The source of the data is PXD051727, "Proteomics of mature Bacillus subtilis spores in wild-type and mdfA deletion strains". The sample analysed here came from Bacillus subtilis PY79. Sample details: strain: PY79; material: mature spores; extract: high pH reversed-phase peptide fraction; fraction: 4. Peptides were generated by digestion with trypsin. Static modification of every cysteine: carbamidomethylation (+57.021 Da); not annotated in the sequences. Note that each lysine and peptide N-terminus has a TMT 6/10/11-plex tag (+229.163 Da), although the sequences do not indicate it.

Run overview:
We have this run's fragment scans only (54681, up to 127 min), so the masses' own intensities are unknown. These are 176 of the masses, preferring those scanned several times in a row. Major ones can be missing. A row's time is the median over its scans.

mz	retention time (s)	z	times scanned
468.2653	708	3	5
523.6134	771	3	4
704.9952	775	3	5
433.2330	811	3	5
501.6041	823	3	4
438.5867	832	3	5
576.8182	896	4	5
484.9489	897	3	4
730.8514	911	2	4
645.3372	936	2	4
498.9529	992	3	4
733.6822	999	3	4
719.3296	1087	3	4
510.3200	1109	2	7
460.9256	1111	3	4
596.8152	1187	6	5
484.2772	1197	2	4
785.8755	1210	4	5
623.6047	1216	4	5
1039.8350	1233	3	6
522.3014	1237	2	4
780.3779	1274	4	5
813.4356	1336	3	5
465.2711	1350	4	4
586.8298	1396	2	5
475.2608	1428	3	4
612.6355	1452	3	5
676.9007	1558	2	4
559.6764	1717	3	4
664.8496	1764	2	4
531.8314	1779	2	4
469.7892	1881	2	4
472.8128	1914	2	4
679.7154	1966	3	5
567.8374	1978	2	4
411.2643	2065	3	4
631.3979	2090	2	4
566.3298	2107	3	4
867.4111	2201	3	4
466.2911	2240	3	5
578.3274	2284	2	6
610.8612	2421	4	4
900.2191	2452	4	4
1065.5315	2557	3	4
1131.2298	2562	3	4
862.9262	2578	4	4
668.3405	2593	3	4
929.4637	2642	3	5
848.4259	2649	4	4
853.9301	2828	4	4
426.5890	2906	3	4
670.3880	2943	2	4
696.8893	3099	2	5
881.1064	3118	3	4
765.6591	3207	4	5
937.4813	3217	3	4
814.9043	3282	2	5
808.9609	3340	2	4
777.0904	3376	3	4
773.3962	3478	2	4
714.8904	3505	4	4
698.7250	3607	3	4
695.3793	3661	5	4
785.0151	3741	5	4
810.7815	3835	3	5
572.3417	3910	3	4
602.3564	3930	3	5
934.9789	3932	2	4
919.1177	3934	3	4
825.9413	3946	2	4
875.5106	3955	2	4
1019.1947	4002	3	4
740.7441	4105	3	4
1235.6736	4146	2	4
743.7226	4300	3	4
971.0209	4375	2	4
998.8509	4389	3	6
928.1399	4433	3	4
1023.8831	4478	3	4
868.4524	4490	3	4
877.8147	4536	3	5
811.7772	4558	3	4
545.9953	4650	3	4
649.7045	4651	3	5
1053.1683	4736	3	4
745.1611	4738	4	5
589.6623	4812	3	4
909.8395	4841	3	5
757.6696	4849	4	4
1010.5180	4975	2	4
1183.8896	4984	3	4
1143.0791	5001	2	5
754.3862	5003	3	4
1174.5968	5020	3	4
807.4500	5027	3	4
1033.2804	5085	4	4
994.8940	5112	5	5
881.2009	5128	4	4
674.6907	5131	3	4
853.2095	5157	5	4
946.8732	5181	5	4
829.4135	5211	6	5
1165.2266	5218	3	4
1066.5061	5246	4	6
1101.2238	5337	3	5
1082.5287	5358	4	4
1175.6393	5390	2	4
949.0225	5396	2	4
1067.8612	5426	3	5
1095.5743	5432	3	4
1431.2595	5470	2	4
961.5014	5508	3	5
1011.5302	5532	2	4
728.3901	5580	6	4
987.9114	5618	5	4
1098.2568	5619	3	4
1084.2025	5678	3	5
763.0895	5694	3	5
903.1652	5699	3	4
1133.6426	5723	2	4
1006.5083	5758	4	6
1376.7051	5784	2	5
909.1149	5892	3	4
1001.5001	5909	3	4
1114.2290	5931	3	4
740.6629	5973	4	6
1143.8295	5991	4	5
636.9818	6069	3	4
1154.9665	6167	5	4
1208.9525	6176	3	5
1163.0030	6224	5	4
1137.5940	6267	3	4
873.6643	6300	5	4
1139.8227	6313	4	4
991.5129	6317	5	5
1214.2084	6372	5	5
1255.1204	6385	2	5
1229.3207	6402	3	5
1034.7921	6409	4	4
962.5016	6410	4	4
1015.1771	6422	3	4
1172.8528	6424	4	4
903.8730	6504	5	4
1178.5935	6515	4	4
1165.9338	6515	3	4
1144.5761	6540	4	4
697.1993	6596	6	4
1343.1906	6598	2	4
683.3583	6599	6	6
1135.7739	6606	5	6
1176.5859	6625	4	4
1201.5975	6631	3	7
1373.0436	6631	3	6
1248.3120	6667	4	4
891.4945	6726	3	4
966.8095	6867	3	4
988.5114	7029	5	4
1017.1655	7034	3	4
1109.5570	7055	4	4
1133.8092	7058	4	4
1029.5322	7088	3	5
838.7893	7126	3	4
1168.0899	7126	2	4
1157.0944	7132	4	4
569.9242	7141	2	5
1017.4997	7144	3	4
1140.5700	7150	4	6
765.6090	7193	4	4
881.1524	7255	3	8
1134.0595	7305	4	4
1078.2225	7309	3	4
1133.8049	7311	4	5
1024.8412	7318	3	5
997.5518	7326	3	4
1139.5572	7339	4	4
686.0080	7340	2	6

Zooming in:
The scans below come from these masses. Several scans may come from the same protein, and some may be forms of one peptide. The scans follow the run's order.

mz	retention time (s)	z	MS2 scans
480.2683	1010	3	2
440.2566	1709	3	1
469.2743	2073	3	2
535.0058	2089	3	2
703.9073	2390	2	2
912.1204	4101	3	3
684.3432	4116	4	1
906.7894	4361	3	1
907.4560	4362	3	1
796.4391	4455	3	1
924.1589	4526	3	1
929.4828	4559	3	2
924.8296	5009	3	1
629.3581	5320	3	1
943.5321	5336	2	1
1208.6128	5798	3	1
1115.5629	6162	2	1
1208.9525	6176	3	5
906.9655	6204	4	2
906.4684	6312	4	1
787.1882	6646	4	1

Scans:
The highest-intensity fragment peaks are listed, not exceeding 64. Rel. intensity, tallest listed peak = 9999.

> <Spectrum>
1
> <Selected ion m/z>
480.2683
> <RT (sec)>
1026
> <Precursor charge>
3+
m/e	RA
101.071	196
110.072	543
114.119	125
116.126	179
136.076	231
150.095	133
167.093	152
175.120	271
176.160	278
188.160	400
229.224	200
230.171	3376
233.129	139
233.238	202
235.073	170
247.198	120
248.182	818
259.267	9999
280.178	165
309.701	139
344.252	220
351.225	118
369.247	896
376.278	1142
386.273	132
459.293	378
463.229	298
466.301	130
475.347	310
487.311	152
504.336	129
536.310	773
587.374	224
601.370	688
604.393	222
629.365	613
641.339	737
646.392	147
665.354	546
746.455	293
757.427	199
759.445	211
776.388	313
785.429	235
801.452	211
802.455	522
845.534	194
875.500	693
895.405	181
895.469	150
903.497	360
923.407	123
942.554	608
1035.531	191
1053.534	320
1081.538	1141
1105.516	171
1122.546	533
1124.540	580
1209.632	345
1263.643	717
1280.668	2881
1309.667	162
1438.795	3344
Identified fragments: 376.278 -> y1, 536.310 -> y2, 665.354 -> y3, 1053.534 -> y6, 386.273 -> b1, 646.392 -> b3, 903.497 -> b5, 776.388 -> y4-NH3, 1035.531 -> y6-H2O, 466.301 -> b2-NH3, 629.365 -> b3-NH3, 757.427 -> b4-NH3, 875.500 -> a5, 1438.795 -> precursor, 101.071 -> imm. Q, 136.076 -> imm. Y, 230.171 -> intact tag
Candidate sequences:
- RPYQECK (0.90)

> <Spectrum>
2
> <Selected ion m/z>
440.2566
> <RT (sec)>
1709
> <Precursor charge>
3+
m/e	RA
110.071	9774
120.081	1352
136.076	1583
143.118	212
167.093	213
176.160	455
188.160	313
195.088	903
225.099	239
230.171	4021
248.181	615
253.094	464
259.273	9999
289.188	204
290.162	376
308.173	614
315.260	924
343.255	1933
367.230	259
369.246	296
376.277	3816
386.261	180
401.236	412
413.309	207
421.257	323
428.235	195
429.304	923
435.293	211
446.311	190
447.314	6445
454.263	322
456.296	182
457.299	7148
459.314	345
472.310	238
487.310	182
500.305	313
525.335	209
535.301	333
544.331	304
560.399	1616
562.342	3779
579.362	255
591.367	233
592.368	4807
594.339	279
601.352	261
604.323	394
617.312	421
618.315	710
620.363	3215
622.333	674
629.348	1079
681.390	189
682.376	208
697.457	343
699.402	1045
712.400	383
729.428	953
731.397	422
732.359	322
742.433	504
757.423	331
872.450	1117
Identified fragments: 376.277 -> y1, 447.314 -> y2, 562.342 -> y3, 699.402 -> y4, 343.255 -> b1, 457.299 -> b2, 620.363 -> b3, 757.423 -> b4, 872.450 -> b5, 544.331 -> y3-H2O, 681.390 -> y4-H2O, 682.376 -> y4-NH3, 315.260 -> a1, 429.304 -> a2, 592.368 -> a3, 729.428 -> a4, 225.099 -> internal HD-CO, 253.094 -> internal HD, 110.071 -> imm. H, 136.076 -> imm. Y, 230.171 -> intact tag
Candidate sequences:
- INYHDAK (0.99)

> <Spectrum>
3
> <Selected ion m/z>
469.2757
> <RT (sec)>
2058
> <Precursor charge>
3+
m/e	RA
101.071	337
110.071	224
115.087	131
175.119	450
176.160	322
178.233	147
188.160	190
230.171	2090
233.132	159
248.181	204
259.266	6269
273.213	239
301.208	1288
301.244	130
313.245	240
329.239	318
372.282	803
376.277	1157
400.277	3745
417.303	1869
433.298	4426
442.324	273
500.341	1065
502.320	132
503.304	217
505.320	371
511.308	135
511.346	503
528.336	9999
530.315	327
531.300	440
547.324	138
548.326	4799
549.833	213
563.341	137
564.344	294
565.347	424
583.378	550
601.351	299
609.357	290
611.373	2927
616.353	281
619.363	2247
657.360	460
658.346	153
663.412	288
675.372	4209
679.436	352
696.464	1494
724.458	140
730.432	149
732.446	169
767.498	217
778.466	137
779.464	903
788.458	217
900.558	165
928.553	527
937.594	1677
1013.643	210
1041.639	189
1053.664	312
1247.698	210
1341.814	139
Identified fragments: 376.277 -> y1, 433.298 -> y2, 301.208 -> b1, 400.277 -> b2, 528.336 -> b3, 675.372 -> b4, 788.458 -> b5, 530.315 -> y3-NH3, 601.351 -> y4-NH3, 511.308 -> b3-NH3, 611.373 -> b4-CH4SO, 657.360 -> b4-H2O, 658.346 -> b4-NH3, 724.458 -> b5-CH4SO, 273.213 -> a1, 372.282 -> a2, 500.341 -> a3, 101.071 -> imm. Q, 230.171 -> intact tag
Candidate sequences:
- AVQM[Oxidation]LANGK (0.90)

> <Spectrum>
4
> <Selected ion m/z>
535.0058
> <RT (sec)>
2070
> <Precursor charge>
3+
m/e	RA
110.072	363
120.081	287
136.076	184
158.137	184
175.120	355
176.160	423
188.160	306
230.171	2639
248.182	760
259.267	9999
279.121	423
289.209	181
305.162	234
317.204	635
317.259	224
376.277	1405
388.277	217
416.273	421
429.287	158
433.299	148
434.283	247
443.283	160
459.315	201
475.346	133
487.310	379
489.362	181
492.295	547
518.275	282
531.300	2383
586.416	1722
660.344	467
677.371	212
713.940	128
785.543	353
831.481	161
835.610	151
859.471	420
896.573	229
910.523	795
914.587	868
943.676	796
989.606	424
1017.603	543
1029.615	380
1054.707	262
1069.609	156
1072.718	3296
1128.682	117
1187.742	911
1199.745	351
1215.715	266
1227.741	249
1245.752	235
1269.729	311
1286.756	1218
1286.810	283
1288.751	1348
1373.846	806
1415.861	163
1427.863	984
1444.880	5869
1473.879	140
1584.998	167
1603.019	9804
Identified fragments: 376.277 -> y1, 489.362 -> y2, 586.416 -> y3, 943.676 -> y4, 1072.718 -> y5, 1187.742 -> y6, 1286.810 -> y7, 317.204 -> b1, 416.273 -> b2, 531.300 -> b3, 660.344 -> b4, 1017.603 -> b5, 1227.741 -> b7, 1054.707 -> y5-H2O, 289.209 -> a1, 388.277 -> a2, 989.606 -> a5, 1199.745 -> a7, 1603.019 -> precursor, 230.171 -> intact tag
Candidate sequences:
- SVDEKPIK (0.99)

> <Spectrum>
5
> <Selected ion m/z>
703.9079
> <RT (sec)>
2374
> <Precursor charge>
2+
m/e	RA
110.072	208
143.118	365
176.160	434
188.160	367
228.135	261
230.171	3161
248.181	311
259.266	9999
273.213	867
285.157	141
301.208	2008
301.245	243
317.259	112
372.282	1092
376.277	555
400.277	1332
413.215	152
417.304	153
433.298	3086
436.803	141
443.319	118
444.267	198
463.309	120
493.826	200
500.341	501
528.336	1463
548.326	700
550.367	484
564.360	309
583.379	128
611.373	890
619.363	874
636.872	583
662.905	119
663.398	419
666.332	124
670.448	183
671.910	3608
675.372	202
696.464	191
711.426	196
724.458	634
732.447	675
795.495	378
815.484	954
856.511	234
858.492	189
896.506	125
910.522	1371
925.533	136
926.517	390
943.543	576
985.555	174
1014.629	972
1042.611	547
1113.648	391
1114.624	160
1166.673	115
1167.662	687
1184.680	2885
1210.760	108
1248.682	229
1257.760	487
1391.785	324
Compared with scan 3, the neutral mass is about 1.00 Da heavier. The peaks in common include scan 3's b1, b2, b3, b4, y1 and y2.
Identified fragments: 376.277 -> y1, 433.298 -> y2, 548.326 -> y3, 619.363 -> y4, 732.447 -> y5, 301.208 -> b1, 400.277 -> b2, 528.336 -> b3, 675.372 -> b4, 815.484 -> y6-CH4SO, 943.543 -> y7-CH4SO, 1042.611 -> y8-CH4SO, 611.373 -> b4-CH4SO, 724.458 -> b5-CH4SO, 795.495 -> b6-CH4SO, 910.522 -> b7-CH4SO, 273.213 -> a1, 372.282 -> a2, 500.341 -> a3, 671.910 -> precursor-CH4SO^2, 230.171 -> intact tag
Candidate sequences:
- AVQM[Oxidation]LAN[Deamidated]GK (0.99)

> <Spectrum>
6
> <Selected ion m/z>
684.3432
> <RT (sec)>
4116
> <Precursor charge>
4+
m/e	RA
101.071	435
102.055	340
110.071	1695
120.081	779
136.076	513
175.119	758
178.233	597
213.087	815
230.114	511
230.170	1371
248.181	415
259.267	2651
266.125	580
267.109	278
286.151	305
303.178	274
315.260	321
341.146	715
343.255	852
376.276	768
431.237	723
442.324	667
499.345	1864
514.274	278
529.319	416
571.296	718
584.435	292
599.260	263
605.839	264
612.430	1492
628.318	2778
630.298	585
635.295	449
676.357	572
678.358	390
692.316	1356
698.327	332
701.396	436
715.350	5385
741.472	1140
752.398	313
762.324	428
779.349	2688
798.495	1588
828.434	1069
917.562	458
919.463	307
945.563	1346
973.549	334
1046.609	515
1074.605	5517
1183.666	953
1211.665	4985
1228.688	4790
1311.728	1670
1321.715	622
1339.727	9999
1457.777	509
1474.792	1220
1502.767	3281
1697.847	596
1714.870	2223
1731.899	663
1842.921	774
Identified fragments: 175.119 -> y1, 303.178 -> y2, 431.237 -> y3, 635.295 -> y5, 692.316 -> y6, 779.349 -> y7, 698.327 -> y12^2, 343.255 -> b1, 442.324 -> b2, 499.345 -> b3, 612.430 -> b4, 741.472 -> b5, 798.495 -> b6, 945.563 -> b7, 1074.605 -> b8, 1211.665 -> b9, 1339.727 -> b10, 1714.870 -> b13, 1842.921 -> b14, 286.151 -> y2-NH3, 514.274 -> y4-CH4SO, 571.296 -> y5-CH4SO, 628.318 -> y6-CH4SO, 715.350 -> y7-CH4SO, 762.324 -> y7-NH3, 828.434 -> y8-CH4SO, 1321.715 -> b10-H2O, 1697.847 -> b13-NH3, 315.260 -> a1, 584.435 -> a4, 917.562 -> a7, 1046.609 -> a8, 1183.666 -> a9, 1311.728 -> a10, 213.087 -> internal PD, 266.125 -> internal HQ, 267.109 -> internal EH, 341.146 -> internal PDQ, 101.071 -> imm. Q, 102.055 -> imm. E, 110.071 -> imm. H, 120.081 -> imm. F, 136.076 -> imm. Y, 230.170 -> intact tag
Candidate sequences:
- LVGLEGFEHQYPDQLSGGM[Oxidation]QQR (0.99)

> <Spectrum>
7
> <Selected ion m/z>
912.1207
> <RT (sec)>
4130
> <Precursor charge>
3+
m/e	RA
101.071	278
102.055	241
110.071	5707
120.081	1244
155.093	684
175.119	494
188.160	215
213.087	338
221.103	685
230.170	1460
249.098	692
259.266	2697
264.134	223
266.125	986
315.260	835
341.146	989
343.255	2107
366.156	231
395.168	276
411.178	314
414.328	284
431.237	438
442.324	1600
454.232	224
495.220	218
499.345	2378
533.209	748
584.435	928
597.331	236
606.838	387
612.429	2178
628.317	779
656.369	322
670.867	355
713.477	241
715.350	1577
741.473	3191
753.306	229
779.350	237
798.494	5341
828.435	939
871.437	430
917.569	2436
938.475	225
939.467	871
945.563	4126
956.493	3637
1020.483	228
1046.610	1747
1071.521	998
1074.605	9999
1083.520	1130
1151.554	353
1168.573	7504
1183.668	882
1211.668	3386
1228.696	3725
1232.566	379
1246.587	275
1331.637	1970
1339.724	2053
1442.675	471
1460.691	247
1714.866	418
The same neutral mass as scan 6, at another charge and at about the same time. Recurring here: that scan's b7, b8, b9, b10, b13, y1, y3 and y7.
Identified fragments: 175.119 -> y1, 431.237 -> y3, 779.350 -> y7, 1020.483 -> y9, 1232.566 -> y11, 343.255 -> b1, 442.324 -> b2, 499.345 -> b3, 612.429 -> b4, 741.473 -> b5, 798.494 -> b6, 945.563 -> b7, 1074.605 -> b8, 1211.668 -> b9, 1339.724 -> b10, 1714.866 -> b13, 628.317 -> y6-CH4SO, 715.350 -> y7-CH4SO, 828.435 -> y8-CH4SO, 956.493 -> y9-CH4SO, 1071.521 -> y10-CH4SO, 1168.573 -> y11-CH4SO, 1331.637 -> y12-CH4SO, 597.331 -> b9-H2O^2, 315.260 -> a1, 414.328 -> a2, 584.435 -> a4, 713.477 -> a5, 917.569 -> a7, 1046.610 -> a8, 1183.668 -> a9, 213.087 -> internal PD, 266.125 -> internal HQ, 341.146 -> internal PDQ, 395.168 -> internal EHQ, 454.232 -> internal PDQL, 101.071 -> imm. Q, 102.055 -> imm. E, 110.071 -> imm. H, 120.081 -> imm. F, 230.170 -> intact tag
Candidate sequences:
- LVGLEGFEHQYPDQLSGGM[Oxidation]QQR (0.99)

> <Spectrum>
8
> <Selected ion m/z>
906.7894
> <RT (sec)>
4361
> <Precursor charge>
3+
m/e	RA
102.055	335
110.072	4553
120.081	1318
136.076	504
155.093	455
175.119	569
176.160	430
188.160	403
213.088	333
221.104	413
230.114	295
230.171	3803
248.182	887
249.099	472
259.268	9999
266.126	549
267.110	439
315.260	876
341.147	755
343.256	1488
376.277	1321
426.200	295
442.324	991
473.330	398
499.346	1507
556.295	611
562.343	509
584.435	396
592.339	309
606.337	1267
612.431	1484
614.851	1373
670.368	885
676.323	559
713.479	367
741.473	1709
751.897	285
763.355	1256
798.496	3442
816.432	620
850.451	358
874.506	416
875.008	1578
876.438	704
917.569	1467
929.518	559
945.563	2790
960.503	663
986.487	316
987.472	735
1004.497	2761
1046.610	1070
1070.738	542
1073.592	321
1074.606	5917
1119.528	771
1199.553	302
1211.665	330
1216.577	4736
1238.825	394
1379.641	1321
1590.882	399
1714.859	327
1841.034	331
Compared with scan 7, the neutral mass is about 15.99 Da lighter. Recurring here: scan 7's b4, b5, b6, b7, b8, b9, b13 and y1. Moved by the same mass: scan 7's y7 to 763.355, y9 to 1004.497, y11 to 1216.577.
Identified fragments: 175.119 -> y1, 676.323 -> y6, 763.355 -> y7, 876.438 -> y8, 1004.497 -> y9, 1119.528 -> y10, 1216.577 -> y11, 1379.641 -> y12, 343.256 -> b1, 442.324 -> b2, 499.346 -> b3, 612.431 -> b4, 741.473 -> b5, 798.496 -> b6, 945.563 -> b7, 1074.606 -> b8, 1211.665 -> b9, 606.337 -> b9^2, 670.368 -> b10^2, 751.897 -> b11^2, 1714.859 -> b13, 986.487 -> y9-H2O, 987.472 -> y9-NH3, 1199.553 -> y11-NH3, 315.260 -> a1, 584.435 -> a4, 713.479 -> a5, 917.569 -> a7, 1046.610 -> a8, 213.088 -> internal PD, 249.099 -> internal EH-H2O, 266.126 -> internal HQ, 267.110 -> internal EH, 341.147 -> internal PDQ, 102.055 -> imm. E, 110.072 -> imm. H, 120.081 -> imm. F, 136.076 -> imm. Y, 230.171 -> intact tag
Candidate sequences:
- LVGLEGFEHQYPDQLSGGMQQR (0.99)

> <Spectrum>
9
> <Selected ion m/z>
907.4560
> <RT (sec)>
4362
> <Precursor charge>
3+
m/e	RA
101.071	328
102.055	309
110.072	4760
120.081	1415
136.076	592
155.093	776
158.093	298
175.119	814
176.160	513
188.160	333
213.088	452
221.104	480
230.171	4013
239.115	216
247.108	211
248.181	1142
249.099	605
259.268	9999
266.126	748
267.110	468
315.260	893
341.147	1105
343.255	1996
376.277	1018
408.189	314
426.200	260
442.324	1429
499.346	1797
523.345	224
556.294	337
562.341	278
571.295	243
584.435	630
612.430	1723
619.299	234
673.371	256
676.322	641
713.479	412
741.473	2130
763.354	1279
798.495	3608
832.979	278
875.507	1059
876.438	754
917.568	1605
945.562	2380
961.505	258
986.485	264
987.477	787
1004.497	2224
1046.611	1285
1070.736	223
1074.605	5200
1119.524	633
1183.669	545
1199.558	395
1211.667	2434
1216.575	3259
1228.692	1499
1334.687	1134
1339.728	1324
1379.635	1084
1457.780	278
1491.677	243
Identified fragments: 175.119 -> y1, 619.299 -> y5, 676.322 -> y6, 763.354 -> y7, 876.438 -> y8, 1004.497 -> y9, 1119.524 -> y10, 1216.575 -> y11, 1379.635 -> y12, 343.255 -> b1, 442.324 -> b2, 499.346 -> b3, 612.430 -> b4, 741.473 -> b5, 798.495 -> b6, 945.562 -> b7, 1074.605 -> b8, 1211.667 -> b9, 1339.728 -> b10, 158.093 -> y1-NH3, 986.485 -> y9-H2O, 987.477 -> y9-NH3, 1199.558 -> y11-NH3, 315.260 -> a1, 584.435 -> a4, 713.479 -> a5, 917.568 -> a7, 1046.611 -> a8, 1183.669 -> a9, 213.088 -> internal PD, 239.115 -> internal EH-CO, 249.099 -> internal EH-H2O, 266.126 -> internal HQ, 267.110 -> internal EH, 341.147 -> internal PDQ, 101.071 -> imm. Q, 102.055 -> imm. E, 110.072 -> imm. H, 120.081 -> imm. F, 136.076 -> imm. Y, 230.171 -> intact tag
Candidate sequences:
- LVGLEGFEHQYPDQLSGGMQQR via the M+2 peak (0.99)

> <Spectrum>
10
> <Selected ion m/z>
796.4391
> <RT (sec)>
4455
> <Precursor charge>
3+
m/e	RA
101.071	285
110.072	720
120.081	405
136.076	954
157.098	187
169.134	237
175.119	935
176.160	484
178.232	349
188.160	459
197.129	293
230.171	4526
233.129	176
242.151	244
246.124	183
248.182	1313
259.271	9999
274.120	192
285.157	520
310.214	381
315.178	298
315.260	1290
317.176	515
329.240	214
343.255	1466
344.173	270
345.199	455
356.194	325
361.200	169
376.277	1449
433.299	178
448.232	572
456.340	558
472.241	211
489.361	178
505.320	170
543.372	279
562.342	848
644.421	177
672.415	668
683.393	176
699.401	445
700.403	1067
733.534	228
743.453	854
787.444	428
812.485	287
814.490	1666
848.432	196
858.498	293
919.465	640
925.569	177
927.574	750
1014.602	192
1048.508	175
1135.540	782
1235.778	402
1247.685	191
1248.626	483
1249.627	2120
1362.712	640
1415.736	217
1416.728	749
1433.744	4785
Identified fragments: 376.277 -> y1, 343.255 -> b1, 456.340 -> b2, 543.372 -> b3, 672.415 -> b4, 743.453 -> b5, 814.490 -> b6, 927.574 -> b7, 1014.602 -> b8, 315.260 -> a1, 644.421 -> a4, 120.081 -> imm. F, 230.171 -> intact tag
Candidate sequences:
- ILSEAALSESWRASFMK via the M+3 peak (0.99)

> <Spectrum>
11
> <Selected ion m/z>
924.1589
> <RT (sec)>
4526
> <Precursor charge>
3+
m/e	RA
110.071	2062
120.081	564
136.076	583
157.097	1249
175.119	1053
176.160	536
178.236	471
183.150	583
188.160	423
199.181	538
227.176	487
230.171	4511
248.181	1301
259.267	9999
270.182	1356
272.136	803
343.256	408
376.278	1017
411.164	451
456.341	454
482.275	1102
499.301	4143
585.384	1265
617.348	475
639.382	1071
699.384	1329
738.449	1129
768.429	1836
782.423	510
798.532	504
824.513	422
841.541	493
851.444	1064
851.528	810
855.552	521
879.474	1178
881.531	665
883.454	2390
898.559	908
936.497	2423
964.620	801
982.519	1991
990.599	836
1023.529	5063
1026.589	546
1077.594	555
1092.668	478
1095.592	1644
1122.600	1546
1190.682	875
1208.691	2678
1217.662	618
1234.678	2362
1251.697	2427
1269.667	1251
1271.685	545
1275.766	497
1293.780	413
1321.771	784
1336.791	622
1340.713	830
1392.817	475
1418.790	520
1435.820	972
Identified fragments: 376.278 -> y1, 343.256 -> b1, 456.341 -> b2, 585.384 -> b3, 136.076 -> imm. Y, 230.171 -> intact tag
Candidate sequences:
- LIEPTAGNIYIDGDMITNM[Oxidation]SK (0.35)
- LIEPTAGNIYIDGDM[Oxidation]ITNMSK (0.20)
- something else (0.45)

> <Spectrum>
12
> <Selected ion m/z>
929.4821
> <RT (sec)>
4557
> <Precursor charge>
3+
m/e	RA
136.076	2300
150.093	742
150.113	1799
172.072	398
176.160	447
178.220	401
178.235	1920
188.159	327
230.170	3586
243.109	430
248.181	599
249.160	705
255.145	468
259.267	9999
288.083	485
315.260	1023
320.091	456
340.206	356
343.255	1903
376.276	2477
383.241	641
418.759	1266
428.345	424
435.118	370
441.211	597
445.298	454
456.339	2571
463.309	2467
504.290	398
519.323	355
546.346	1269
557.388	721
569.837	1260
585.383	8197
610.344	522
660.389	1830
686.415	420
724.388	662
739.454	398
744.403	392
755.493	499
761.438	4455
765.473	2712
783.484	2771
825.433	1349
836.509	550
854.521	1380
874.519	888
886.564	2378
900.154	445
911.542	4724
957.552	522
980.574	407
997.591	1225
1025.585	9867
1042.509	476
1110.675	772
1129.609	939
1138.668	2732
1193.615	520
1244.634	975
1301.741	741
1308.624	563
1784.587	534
Identified fragments: 376.276 -> y1, 463.309 -> y2, 610.344 -> y3, 724.388 -> y4, 825.433 -> y5, 343.255 -> b1, 456.339 -> b2, 585.383 -> b3, 783.484 -> b5, 854.521 -> b6, 911.542 -> b7, 1025.585 -> b8, 1138.668 -> b9, 1301.741 -> b10, 445.298 -> y2-H2O, 546.346 -> y3-CH4SO, 660.389 -> y4-CH4SO, 761.438 -> y5-CH4SO, 874.519 -> y6-CH4SO, 765.473 -> b5-H2O, 836.509 -> b6-H2O, 315.260 -> a1, 428.345 -> a2, 557.388 -> a3, 755.493 -> a5, 997.591 -> a8, 1110.675 -> a9, 172.072 -> internal GN, 243.109 -> internal AGN, 288.083 -> internal DGD, 320.091 -> internal GDM[Oxidation], 435.118 -> internal DGDM[Oxidation], 441.211 -> internal PTAGN, 136.076 -> imm. Y, 230.170 -> intact tag
Candidate sequences:
- LIEPTAGNIYIDGDM[Oxidation]ITNM[Oxidation]SK (0.99)

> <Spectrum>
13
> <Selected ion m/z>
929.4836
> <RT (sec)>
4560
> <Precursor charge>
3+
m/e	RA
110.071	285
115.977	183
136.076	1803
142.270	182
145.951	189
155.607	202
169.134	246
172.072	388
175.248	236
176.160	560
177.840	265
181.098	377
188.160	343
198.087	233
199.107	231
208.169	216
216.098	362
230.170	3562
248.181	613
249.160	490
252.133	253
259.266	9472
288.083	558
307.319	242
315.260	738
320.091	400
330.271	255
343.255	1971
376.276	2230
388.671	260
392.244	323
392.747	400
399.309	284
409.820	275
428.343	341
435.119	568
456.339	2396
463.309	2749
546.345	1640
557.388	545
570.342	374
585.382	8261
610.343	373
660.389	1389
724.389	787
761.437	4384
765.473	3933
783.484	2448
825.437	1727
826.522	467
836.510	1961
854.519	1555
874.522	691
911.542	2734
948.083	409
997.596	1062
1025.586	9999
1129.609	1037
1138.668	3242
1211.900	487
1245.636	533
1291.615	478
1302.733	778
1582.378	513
Same precursor as scan 12 and at about the same time. The peaks in common include scan 12's b7, b8, b9, y1, y2, y3, y4 and y5.
Identified fragments: 376.276 -> y1, 463.309 -> y2, 610.343 -> y3, 724.389 -> y4, 825.437 -> y5, 343.255 -> b1, 456.339 -> b2, 585.382 -> b3, 783.484 -> b5, 854.519 -> b6, 911.542 -> b7, 1025.586 -> b8, 1138.668 -> b9, 546.345 -> y3-CH4SO, 660.389 -> y4-CH4SO, 761.437 -> y5-CH4SO, 874.522 -> y6-CH4SO, 765.473 -> b5-H2O, 836.510 -> b6-H2O, 315.260 -> a1, 428.343 -> a2, 557.388 -> a3, 826.522 -> a6, 997.596 -> a8, 172.072 -> internal GN, 181.098 -> internal PT-H2O, 198.087 -> internal TN-H2O, 199.107 -> internal PT, 216.098 -> internal TN, 288.083 -> internal DGD, 320.091 -> internal GDM[Oxidation], 435.119 -> internal DGDM[Oxidation], 136.076 -> imm. Y, 230.170 -> intact tag
Candidate sequences:
- LIEPTAGNIYIDGDM[Oxidation]ITNM[Oxidation]SK (0.99)

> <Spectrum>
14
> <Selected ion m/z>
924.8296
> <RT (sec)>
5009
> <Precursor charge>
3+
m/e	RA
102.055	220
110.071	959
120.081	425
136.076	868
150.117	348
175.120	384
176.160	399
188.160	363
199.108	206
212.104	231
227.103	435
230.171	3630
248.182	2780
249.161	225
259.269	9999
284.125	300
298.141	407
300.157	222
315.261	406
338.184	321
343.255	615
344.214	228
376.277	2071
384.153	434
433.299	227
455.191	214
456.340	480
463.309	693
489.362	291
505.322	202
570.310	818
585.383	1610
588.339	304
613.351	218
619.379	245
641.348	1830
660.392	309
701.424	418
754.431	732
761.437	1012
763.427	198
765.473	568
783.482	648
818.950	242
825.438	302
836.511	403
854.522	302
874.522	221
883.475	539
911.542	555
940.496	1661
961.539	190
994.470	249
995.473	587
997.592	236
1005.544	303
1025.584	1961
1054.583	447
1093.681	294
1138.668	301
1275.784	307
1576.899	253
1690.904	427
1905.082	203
Identified fragments: 376.277 -> y1, 463.309 -> y2, 825.438 -> y5, 343.255 -> b1, 456.340 -> b2, 585.383 -> b3, 783.482 -> b5, 854.522 -> b6, 911.542 -> b7, 1025.584 -> b8, 1138.668 -> b9, 660.392 -> y4-CH4SO, 761.437 -> y5-CH4SO, 874.522 -> y6-CH4SO, 765.473 -> b5-H2O, 836.511 -> b6-H2O, 315.261 -> a1, 997.592 -> a8, 102.055 -> imm. E, 136.076 -> imm. Y, 230.171 -> intact tag
Candidate sequences:
- LIEPTAGNIYIDGDMITNM[Oxidation]SK via the M+2 peak (0.85)
- something else (0.15)

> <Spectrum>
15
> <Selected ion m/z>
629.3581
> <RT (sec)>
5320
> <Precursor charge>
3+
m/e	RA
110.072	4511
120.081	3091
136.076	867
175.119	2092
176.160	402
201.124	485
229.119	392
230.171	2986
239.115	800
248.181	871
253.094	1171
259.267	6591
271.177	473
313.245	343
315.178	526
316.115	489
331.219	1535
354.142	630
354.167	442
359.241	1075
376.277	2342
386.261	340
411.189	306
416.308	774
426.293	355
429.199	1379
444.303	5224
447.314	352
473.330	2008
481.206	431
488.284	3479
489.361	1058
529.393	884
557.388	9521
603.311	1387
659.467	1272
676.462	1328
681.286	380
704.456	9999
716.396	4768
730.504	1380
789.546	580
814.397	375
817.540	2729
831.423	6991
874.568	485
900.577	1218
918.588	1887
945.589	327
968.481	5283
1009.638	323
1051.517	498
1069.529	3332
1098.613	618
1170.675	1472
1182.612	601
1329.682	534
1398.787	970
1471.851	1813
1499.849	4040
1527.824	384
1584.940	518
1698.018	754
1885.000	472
Identified fragments: 175.119 -> y1, 359.241 -> y3, 488.284 -> y4, 603.311 -> y5, 716.396 -> y6, 831.423 -> y7, 968.481 -> y8, 1069.529 -> y9, 1182.612 -> y10, 1329.682 -> y11, 331.219 -> b1, 444.303 -> b2, 557.388 -> b3, 704.456 -> b4, 817.540 -> b5, 918.588 -> b6, 1170.675 -> b8, 1398.787 -> b10, 1527.824 -> b11, 271.177 -> y2-NH3, 814.397 -> y7-NH3, 1051.517 -> y9-H2O, 426.293 -> b2-H2O, 900.577 -> b6-H2O, 416.308 -> a2, 529.393 -> a3, 676.462 -> a4, 789.546 -> a5, 201.124 -> internal DL-CO, 229.119 -> internal DL, 239.115 -> internal TH, 253.094 -> internal HD, 316.115 -> internal DEA, 354.142 -> internal THD, 429.199 -> internal LDEA, 481.206 -> internal HDLD, 110.072 -> imm. H, 120.081 -> imm. F, 230.171 -> intact tag
Candidate sequences:
- TIIFITHDLDEALR (0.99)

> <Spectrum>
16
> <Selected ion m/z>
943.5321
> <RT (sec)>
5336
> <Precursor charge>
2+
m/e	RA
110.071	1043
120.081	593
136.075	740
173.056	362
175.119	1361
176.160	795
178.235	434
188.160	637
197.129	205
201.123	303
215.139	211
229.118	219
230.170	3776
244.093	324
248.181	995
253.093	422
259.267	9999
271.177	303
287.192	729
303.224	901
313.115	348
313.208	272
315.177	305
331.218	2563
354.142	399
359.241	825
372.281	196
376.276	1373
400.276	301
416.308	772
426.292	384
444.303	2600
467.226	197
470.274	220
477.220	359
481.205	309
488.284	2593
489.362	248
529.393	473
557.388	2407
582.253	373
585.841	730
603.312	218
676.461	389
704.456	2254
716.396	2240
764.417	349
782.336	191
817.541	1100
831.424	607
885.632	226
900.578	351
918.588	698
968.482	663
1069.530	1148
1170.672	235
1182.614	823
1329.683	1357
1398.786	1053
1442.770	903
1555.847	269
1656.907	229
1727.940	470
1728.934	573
Same neutral mass as scan 15, at another charge and at about the same time. Shared peaks include that scan's y4, y5, y6, y7, y8, y9, y10 and y11.
Identified fragments: 175.119 -> y1, 359.241 -> y3, 488.284 -> y4, 603.312 -> y5, 716.396 -> y6, 831.424 -> y7, 968.482 -> y8, 1069.530 -> y9, 1182.614 -> y10, 1329.683 -> y11, 1442.770 -> y12, 1555.847 -> y13, 331.218 -> b1, 444.303 -> b2, 557.388 -> b3, 704.456 -> b4, 817.541 -> b5, 918.588 -> b6, 1170.672 -> b8, 585.841 -> b8^2, 1398.786 -> b10, 764.417 -> b11^2, 271.177 -> y2-NH3, 470.274 -> y4-H2O, 426.292 -> b2-H2O, 900.578 -> b6-H2O, 303.224 -> a1, 416.308 -> a2, 529.393 -> a3, 676.461 -> a4, 197.129 -> internal IT-H2O, 201.123 -> internal DL-CO, 215.139 -> internal IT, 229.118 -> internal DL, 253.093 -> internal HD, 354.142 -> internal THD, 467.226 -> internal ITHD, 481.205 -> internal HDLD, 110.071 -> imm. H, 120.081 -> imm. F, 230.170 -> intact tag
Candidate sequences:
- TIIFITHDLDEALR (0.99)

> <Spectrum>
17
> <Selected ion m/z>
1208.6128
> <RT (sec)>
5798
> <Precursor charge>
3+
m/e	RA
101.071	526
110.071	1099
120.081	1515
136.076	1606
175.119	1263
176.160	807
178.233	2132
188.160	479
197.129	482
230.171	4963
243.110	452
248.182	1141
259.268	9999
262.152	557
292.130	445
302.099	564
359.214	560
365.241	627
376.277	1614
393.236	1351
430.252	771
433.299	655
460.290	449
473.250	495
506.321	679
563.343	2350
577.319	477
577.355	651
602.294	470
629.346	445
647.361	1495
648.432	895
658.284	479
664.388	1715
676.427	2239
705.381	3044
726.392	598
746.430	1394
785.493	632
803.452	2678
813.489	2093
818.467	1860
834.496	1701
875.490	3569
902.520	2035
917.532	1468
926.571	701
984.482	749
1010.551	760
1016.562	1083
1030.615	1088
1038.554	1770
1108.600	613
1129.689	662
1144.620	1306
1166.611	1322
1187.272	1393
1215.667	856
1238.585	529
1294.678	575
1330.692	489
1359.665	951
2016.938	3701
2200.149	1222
Identified fragments: 376.277 -> y1, 433.299 -> y2, 577.355 -> y4, 664.388 -> y5, 834.496 -> y7, 647.361 -> b5, 746.430 -> b6, 803.452 -> b7, 902.520 -> b8, 1016.562 -> b9, 1144.620 -> b10, 1215.667 -> b11, 1330.692 -> b12, 917.532 -> y8-CH4SO, 1030.615 -> y9-CH4SO, 1129.689 -> y10-CH4SO, 629.346 -> b5-H2O, 302.099 -> internal DGE, 101.071 -> imm. Q, 120.081 -> imm. F, 136.076 -> imm. Y, 230.171 -> intact tag
Candidate sequences:
- ATGSTVGVNQADFEVYDGEIFVIM[Oxidation]GLSGSGK via the M+1 peak (0.90)

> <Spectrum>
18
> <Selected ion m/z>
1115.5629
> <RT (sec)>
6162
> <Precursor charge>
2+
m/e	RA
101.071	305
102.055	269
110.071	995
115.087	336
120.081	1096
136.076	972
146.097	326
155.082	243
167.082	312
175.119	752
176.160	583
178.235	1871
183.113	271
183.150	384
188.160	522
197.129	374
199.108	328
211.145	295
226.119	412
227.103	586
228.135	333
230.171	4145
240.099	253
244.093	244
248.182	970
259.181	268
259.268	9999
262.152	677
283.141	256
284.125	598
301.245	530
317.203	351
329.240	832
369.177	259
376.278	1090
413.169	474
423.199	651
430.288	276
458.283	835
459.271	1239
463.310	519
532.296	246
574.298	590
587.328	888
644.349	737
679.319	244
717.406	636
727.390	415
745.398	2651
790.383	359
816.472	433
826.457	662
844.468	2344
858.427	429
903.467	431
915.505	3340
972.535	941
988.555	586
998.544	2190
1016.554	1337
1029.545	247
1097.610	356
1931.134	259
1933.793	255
Identified fragments: no assignments
Candidate sequences: no peptide assigned

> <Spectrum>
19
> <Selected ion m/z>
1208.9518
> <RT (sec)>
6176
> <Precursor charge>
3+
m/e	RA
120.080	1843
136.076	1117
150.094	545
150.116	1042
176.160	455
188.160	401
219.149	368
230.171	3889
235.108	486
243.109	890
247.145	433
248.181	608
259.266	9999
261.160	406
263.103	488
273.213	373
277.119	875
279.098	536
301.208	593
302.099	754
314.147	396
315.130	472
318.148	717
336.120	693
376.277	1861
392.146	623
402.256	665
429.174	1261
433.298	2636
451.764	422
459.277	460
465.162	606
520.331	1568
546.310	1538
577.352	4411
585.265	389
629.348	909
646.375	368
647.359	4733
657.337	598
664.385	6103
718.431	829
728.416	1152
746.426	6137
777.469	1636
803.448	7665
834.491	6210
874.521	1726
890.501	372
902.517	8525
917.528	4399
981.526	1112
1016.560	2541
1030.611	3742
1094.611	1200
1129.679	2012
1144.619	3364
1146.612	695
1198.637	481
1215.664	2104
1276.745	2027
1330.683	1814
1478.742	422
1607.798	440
Identified fragments: 376.277 -> y1, 433.298 -> y2, 520.331 -> y3, 577.352 -> y4, 664.385 -> y5, 777.469 -> y6, 834.491 -> y7, 981.526 -> y8, 1094.611 -> y9, 301.208 -> b1, 402.256 -> b2, 459.277 -> b3, 546.310 -> b4, 647.359 -> b5, 746.426 -> b6, 803.448 -> b7, 902.517 -> b8, 1016.560 -> b9, 1144.619 -> b10, 1215.664 -> b11, 1330.683 -> b12, 646.375 -> y5-H2O, 917.528 -> y8-CH4SO, 1030.611 -> y9-CH4SO, 1129.679 -> y10-CH4SO, 1276.745 -> y11-CH4SO, 629.348 -> b5-H2O, 728.416 -> b6-H2O, 1198.637 -> b11-NH3, 273.213 -> a1, 718.431 -> a6, 874.521 -> a8, 219.149 -> internal FV-CO, 235.108 -> internal DF-CO, 243.109 -> internal NQ, 247.145 -> internal FV, 261.160 -> internal IF, 263.103 -> internal DF, 277.119 -> internal FE, 279.098 -> internal YD, 302.099 -> internal DGE, 314.147 -> internal NQA, 315.130 -> internal QAD, 318.148 -> internal IM[Oxidation]G, 336.120 -> internal YDG, 392.146 -> internal DFE, 429.174 -> internal NQAD, 465.162 -> internal YDGE, 120.080 -> imm. F, 136.076 -> imm. Y, 230.171 -> intact tag
Candidate sequences:
- ATGSTVGVNQADFEVYDGEIFVIM[Oxidation]GLSGSGK via the M+2 peak (0.99)

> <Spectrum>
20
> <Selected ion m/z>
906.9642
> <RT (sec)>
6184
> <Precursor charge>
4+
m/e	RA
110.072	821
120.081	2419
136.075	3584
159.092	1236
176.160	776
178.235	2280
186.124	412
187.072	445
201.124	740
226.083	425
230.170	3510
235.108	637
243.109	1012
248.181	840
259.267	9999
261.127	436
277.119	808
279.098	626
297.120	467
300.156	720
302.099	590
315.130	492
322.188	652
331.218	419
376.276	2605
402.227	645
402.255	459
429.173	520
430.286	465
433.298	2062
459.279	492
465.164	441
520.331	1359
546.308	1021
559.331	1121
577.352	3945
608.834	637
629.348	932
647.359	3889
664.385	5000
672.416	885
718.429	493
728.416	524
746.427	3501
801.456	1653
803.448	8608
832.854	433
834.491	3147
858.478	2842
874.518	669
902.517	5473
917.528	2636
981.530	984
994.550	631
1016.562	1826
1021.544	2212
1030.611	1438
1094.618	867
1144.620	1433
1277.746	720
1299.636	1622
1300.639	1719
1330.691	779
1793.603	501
Identified fragments: 376.276 -> y1, 433.298 -> y2, 520.331 -> y3, 577.352 -> y4, 664.385 -> y5, 834.491 -> y7, 981.530 -> y8, 1094.618 -> y9, 402.255 -> b2, 459.279 -> b3, 546.308 -> b4, 647.359 -> b5, 746.427 -> b6, 803.448 -> b7, 902.517 -> b8, 1016.562 -> b9, 1144.620 -> b10, 1330.691 -> b12, 917.528 -> y8-CH4SO, 1030.611 -> y9-CH4SO, 629.348 -> b5-H2O, 728.416 -> b6-H2O, 718.429 -> a6, 874.518 -> a8, 187.072 -> internal AD, 201.124 -> internal TV, 243.109 -> internal NQ, 261.127 -> internal IM[Oxidation], 277.119 -> internal FE, 279.098 -> internal YD, 300.156 -> internal GEI, 302.099 -> internal DGE, 315.130 -> internal QAD, 429.173 -> internal NQAD, 465.164 -> internal YDGE, 120.081 -> imm. F, 136.075 -> imm. Y, 230.170 -> intact tag
Candidate sequences:
- ATGSTVGVNQADFEVYDGEIFVIM[Oxidation]GLSGSGK via the M+2 peak (0.99)

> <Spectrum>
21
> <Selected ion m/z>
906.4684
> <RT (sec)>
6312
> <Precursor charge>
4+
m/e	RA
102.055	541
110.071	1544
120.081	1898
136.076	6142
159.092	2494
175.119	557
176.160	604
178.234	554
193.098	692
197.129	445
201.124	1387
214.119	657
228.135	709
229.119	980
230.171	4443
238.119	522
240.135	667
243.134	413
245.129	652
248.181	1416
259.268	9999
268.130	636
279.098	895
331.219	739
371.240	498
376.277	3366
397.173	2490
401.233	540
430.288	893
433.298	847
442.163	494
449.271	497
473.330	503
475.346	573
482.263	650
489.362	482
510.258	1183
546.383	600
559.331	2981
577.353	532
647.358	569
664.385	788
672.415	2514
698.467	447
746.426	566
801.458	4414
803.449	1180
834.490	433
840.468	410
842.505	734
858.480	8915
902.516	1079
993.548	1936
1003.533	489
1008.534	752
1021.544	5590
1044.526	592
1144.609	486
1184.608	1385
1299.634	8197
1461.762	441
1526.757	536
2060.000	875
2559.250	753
Identified fragments: 376.277 -> y1, 433.298 -> y2, 577.353 -> y4, 664.385 -> y5, 834.490 -> y7, 647.358 -> b5, 746.426 -> b6, 803.449 -> b7, 902.516 -> b8, 1144.609 -> b10, 482.263 -> y8-H2O^2, 102.055 -> imm. E, 120.081 -> imm. F, 136.076 -> imm. Y, 230.171 -> intact tag
Candidate sequences:
- ATGSTVGVNQADFEVYDGEIFVIM[Oxidation]GLSGSGK (0.90)

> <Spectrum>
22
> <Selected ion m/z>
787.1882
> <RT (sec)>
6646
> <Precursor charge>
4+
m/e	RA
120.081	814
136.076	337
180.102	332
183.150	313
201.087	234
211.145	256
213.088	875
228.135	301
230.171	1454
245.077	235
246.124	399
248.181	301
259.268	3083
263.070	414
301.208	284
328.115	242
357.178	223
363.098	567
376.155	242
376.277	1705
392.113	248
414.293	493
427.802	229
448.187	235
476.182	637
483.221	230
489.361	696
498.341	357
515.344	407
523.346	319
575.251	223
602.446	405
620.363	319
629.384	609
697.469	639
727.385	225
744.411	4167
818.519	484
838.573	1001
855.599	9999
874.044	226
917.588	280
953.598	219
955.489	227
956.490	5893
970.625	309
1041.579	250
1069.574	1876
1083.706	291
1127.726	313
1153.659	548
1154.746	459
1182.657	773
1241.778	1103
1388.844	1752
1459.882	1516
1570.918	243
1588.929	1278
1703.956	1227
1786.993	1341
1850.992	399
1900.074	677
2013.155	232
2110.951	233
Identified fragments: 376.277 -> y1, 855.599 -> y5, 970.625 -> y6, 1083.706 -> y7, 1154.746 -> y8, 1241.778 -> y9, 1388.844 -> y10, 1459.882 -> y11, 1588.929 -> y12, 1703.956 -> y13, 1850.992 -> y14, 301.208 -> b1, 414.293 -> b2, 515.344 -> b3, 629.384 -> b4, 744.411 -> b5, 956.490 -> b7, 1069.574 -> b8, 1182.657 -> b9, 838.573 -> y5-NH3, 953.598 -> y6-NH3, 1570.918 -> y12-H2O, 1786.993 -> y14-CH4SO, 1900.074 -> y15-CH4SO, 2013.155 -> y16-CH4SO, 727.385 -> b5-NH3, 1041.579 -> a8, 183.150 -> internal PL-CO, 201.087 -> internal EA, 211.145 -> internal PL, 213.088 -> internal DP, 245.077 -> internal DE, 263.070 -> internal M[Oxidation]D, 328.115 -> internal DPD, 376.155 -> internal LM[Oxidation]D, 392.113 -> internal M[Oxidation]DE, 120.081 -> imm. F, 230.171 -> intact tag
Candidate sequences:
- ALTNDPDILLM[Oxidation]DEAFSALDPLIRK (0.98)

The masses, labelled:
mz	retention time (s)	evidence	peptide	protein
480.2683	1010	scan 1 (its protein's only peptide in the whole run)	RPYQECK	yvbI (rests on one peptide)
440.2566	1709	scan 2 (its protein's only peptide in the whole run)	INYHDAK	yflK (rests on one peptide)
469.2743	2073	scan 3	AVQM[Oxidation]LANGK	opuAA
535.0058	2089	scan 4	SVDEKPIK	opuAA
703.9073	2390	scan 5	AVQM[Oxidation]LAN[Deamidated]GK	opuAA
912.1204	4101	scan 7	LVGLEGFEHQYPDQLSGGM[Oxidation]QQR	opuAA
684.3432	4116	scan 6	LVGLEGFEHQYPDQLSGGM[Oxidation]QQR	opuAA
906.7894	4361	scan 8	LVGLEGFEHQYPDQLSGGMQQR	opuAA
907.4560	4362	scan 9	LVGLEGFEHQYPDQLSGGMQQR via the M+2 peak	opuAA
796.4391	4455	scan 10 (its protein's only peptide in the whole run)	ILSEAALSESWRASFMK via the M+3 peak	yflK (rests on one peptide)
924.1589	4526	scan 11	LIEPTAGNIYIDGDMITNM[Oxidation]SK (only a guess)	opuAA, if the peptide is right
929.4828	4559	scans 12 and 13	LIEPTAGNIYIDGDM[Oxidation]ITNM[Oxidation]SK	opuAA
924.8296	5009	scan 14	LIEPTAGNIYIDGDMITNM[Oxidation]SK via the M+2 peak	opuAA
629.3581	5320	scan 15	TIIFITHDLDEALR	opuAA
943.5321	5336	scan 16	TIIFITHDLDEALR	opuAA
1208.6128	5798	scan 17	ATGSTVGVNQADFEVYDGEIFVIM[Oxidation]GLSGSGK via the M+1 peak	opuAA
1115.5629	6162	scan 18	unassigned	-
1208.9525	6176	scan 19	ATGSTVGVNQADFEVYDGEIFVIM[Oxidation]GLSGSGK via the M+2 peak	opuAA
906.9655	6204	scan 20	ATGSTVGVNQADFEVYDGEIFVIM[Oxidation]GLSGSGK via the M+2 peak	opuAA
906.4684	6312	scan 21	ATGSTVGVNQADFEVYDGEIFVIM[Oxidation]GLSGSGK	opuAA
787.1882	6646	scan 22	ALTNDPDILLM[Oxidation]DEAFSALDPLIRK	opuAA

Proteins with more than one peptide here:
- Scans 2 and 10: 2 peptides of Uncharacterized protein YflK (yflK, O34542). These scans cover residues 182-188 and 196-212 of its 221 residues.
- Scans 3, 4, 5, 6, 7, 8, 9, 12, 13, 14, 15, 16, 17, 19, 20, 21 and 22: 7 peptides of Glycine betaine transport ATP-binding protein OpuAA (opuAA, P46920). These scans cover residues 2-9, 26-34, 42-72, 82-102, 156-177, 183-206 and 222-235 of its 418 residues. Scan 11 may belong here too.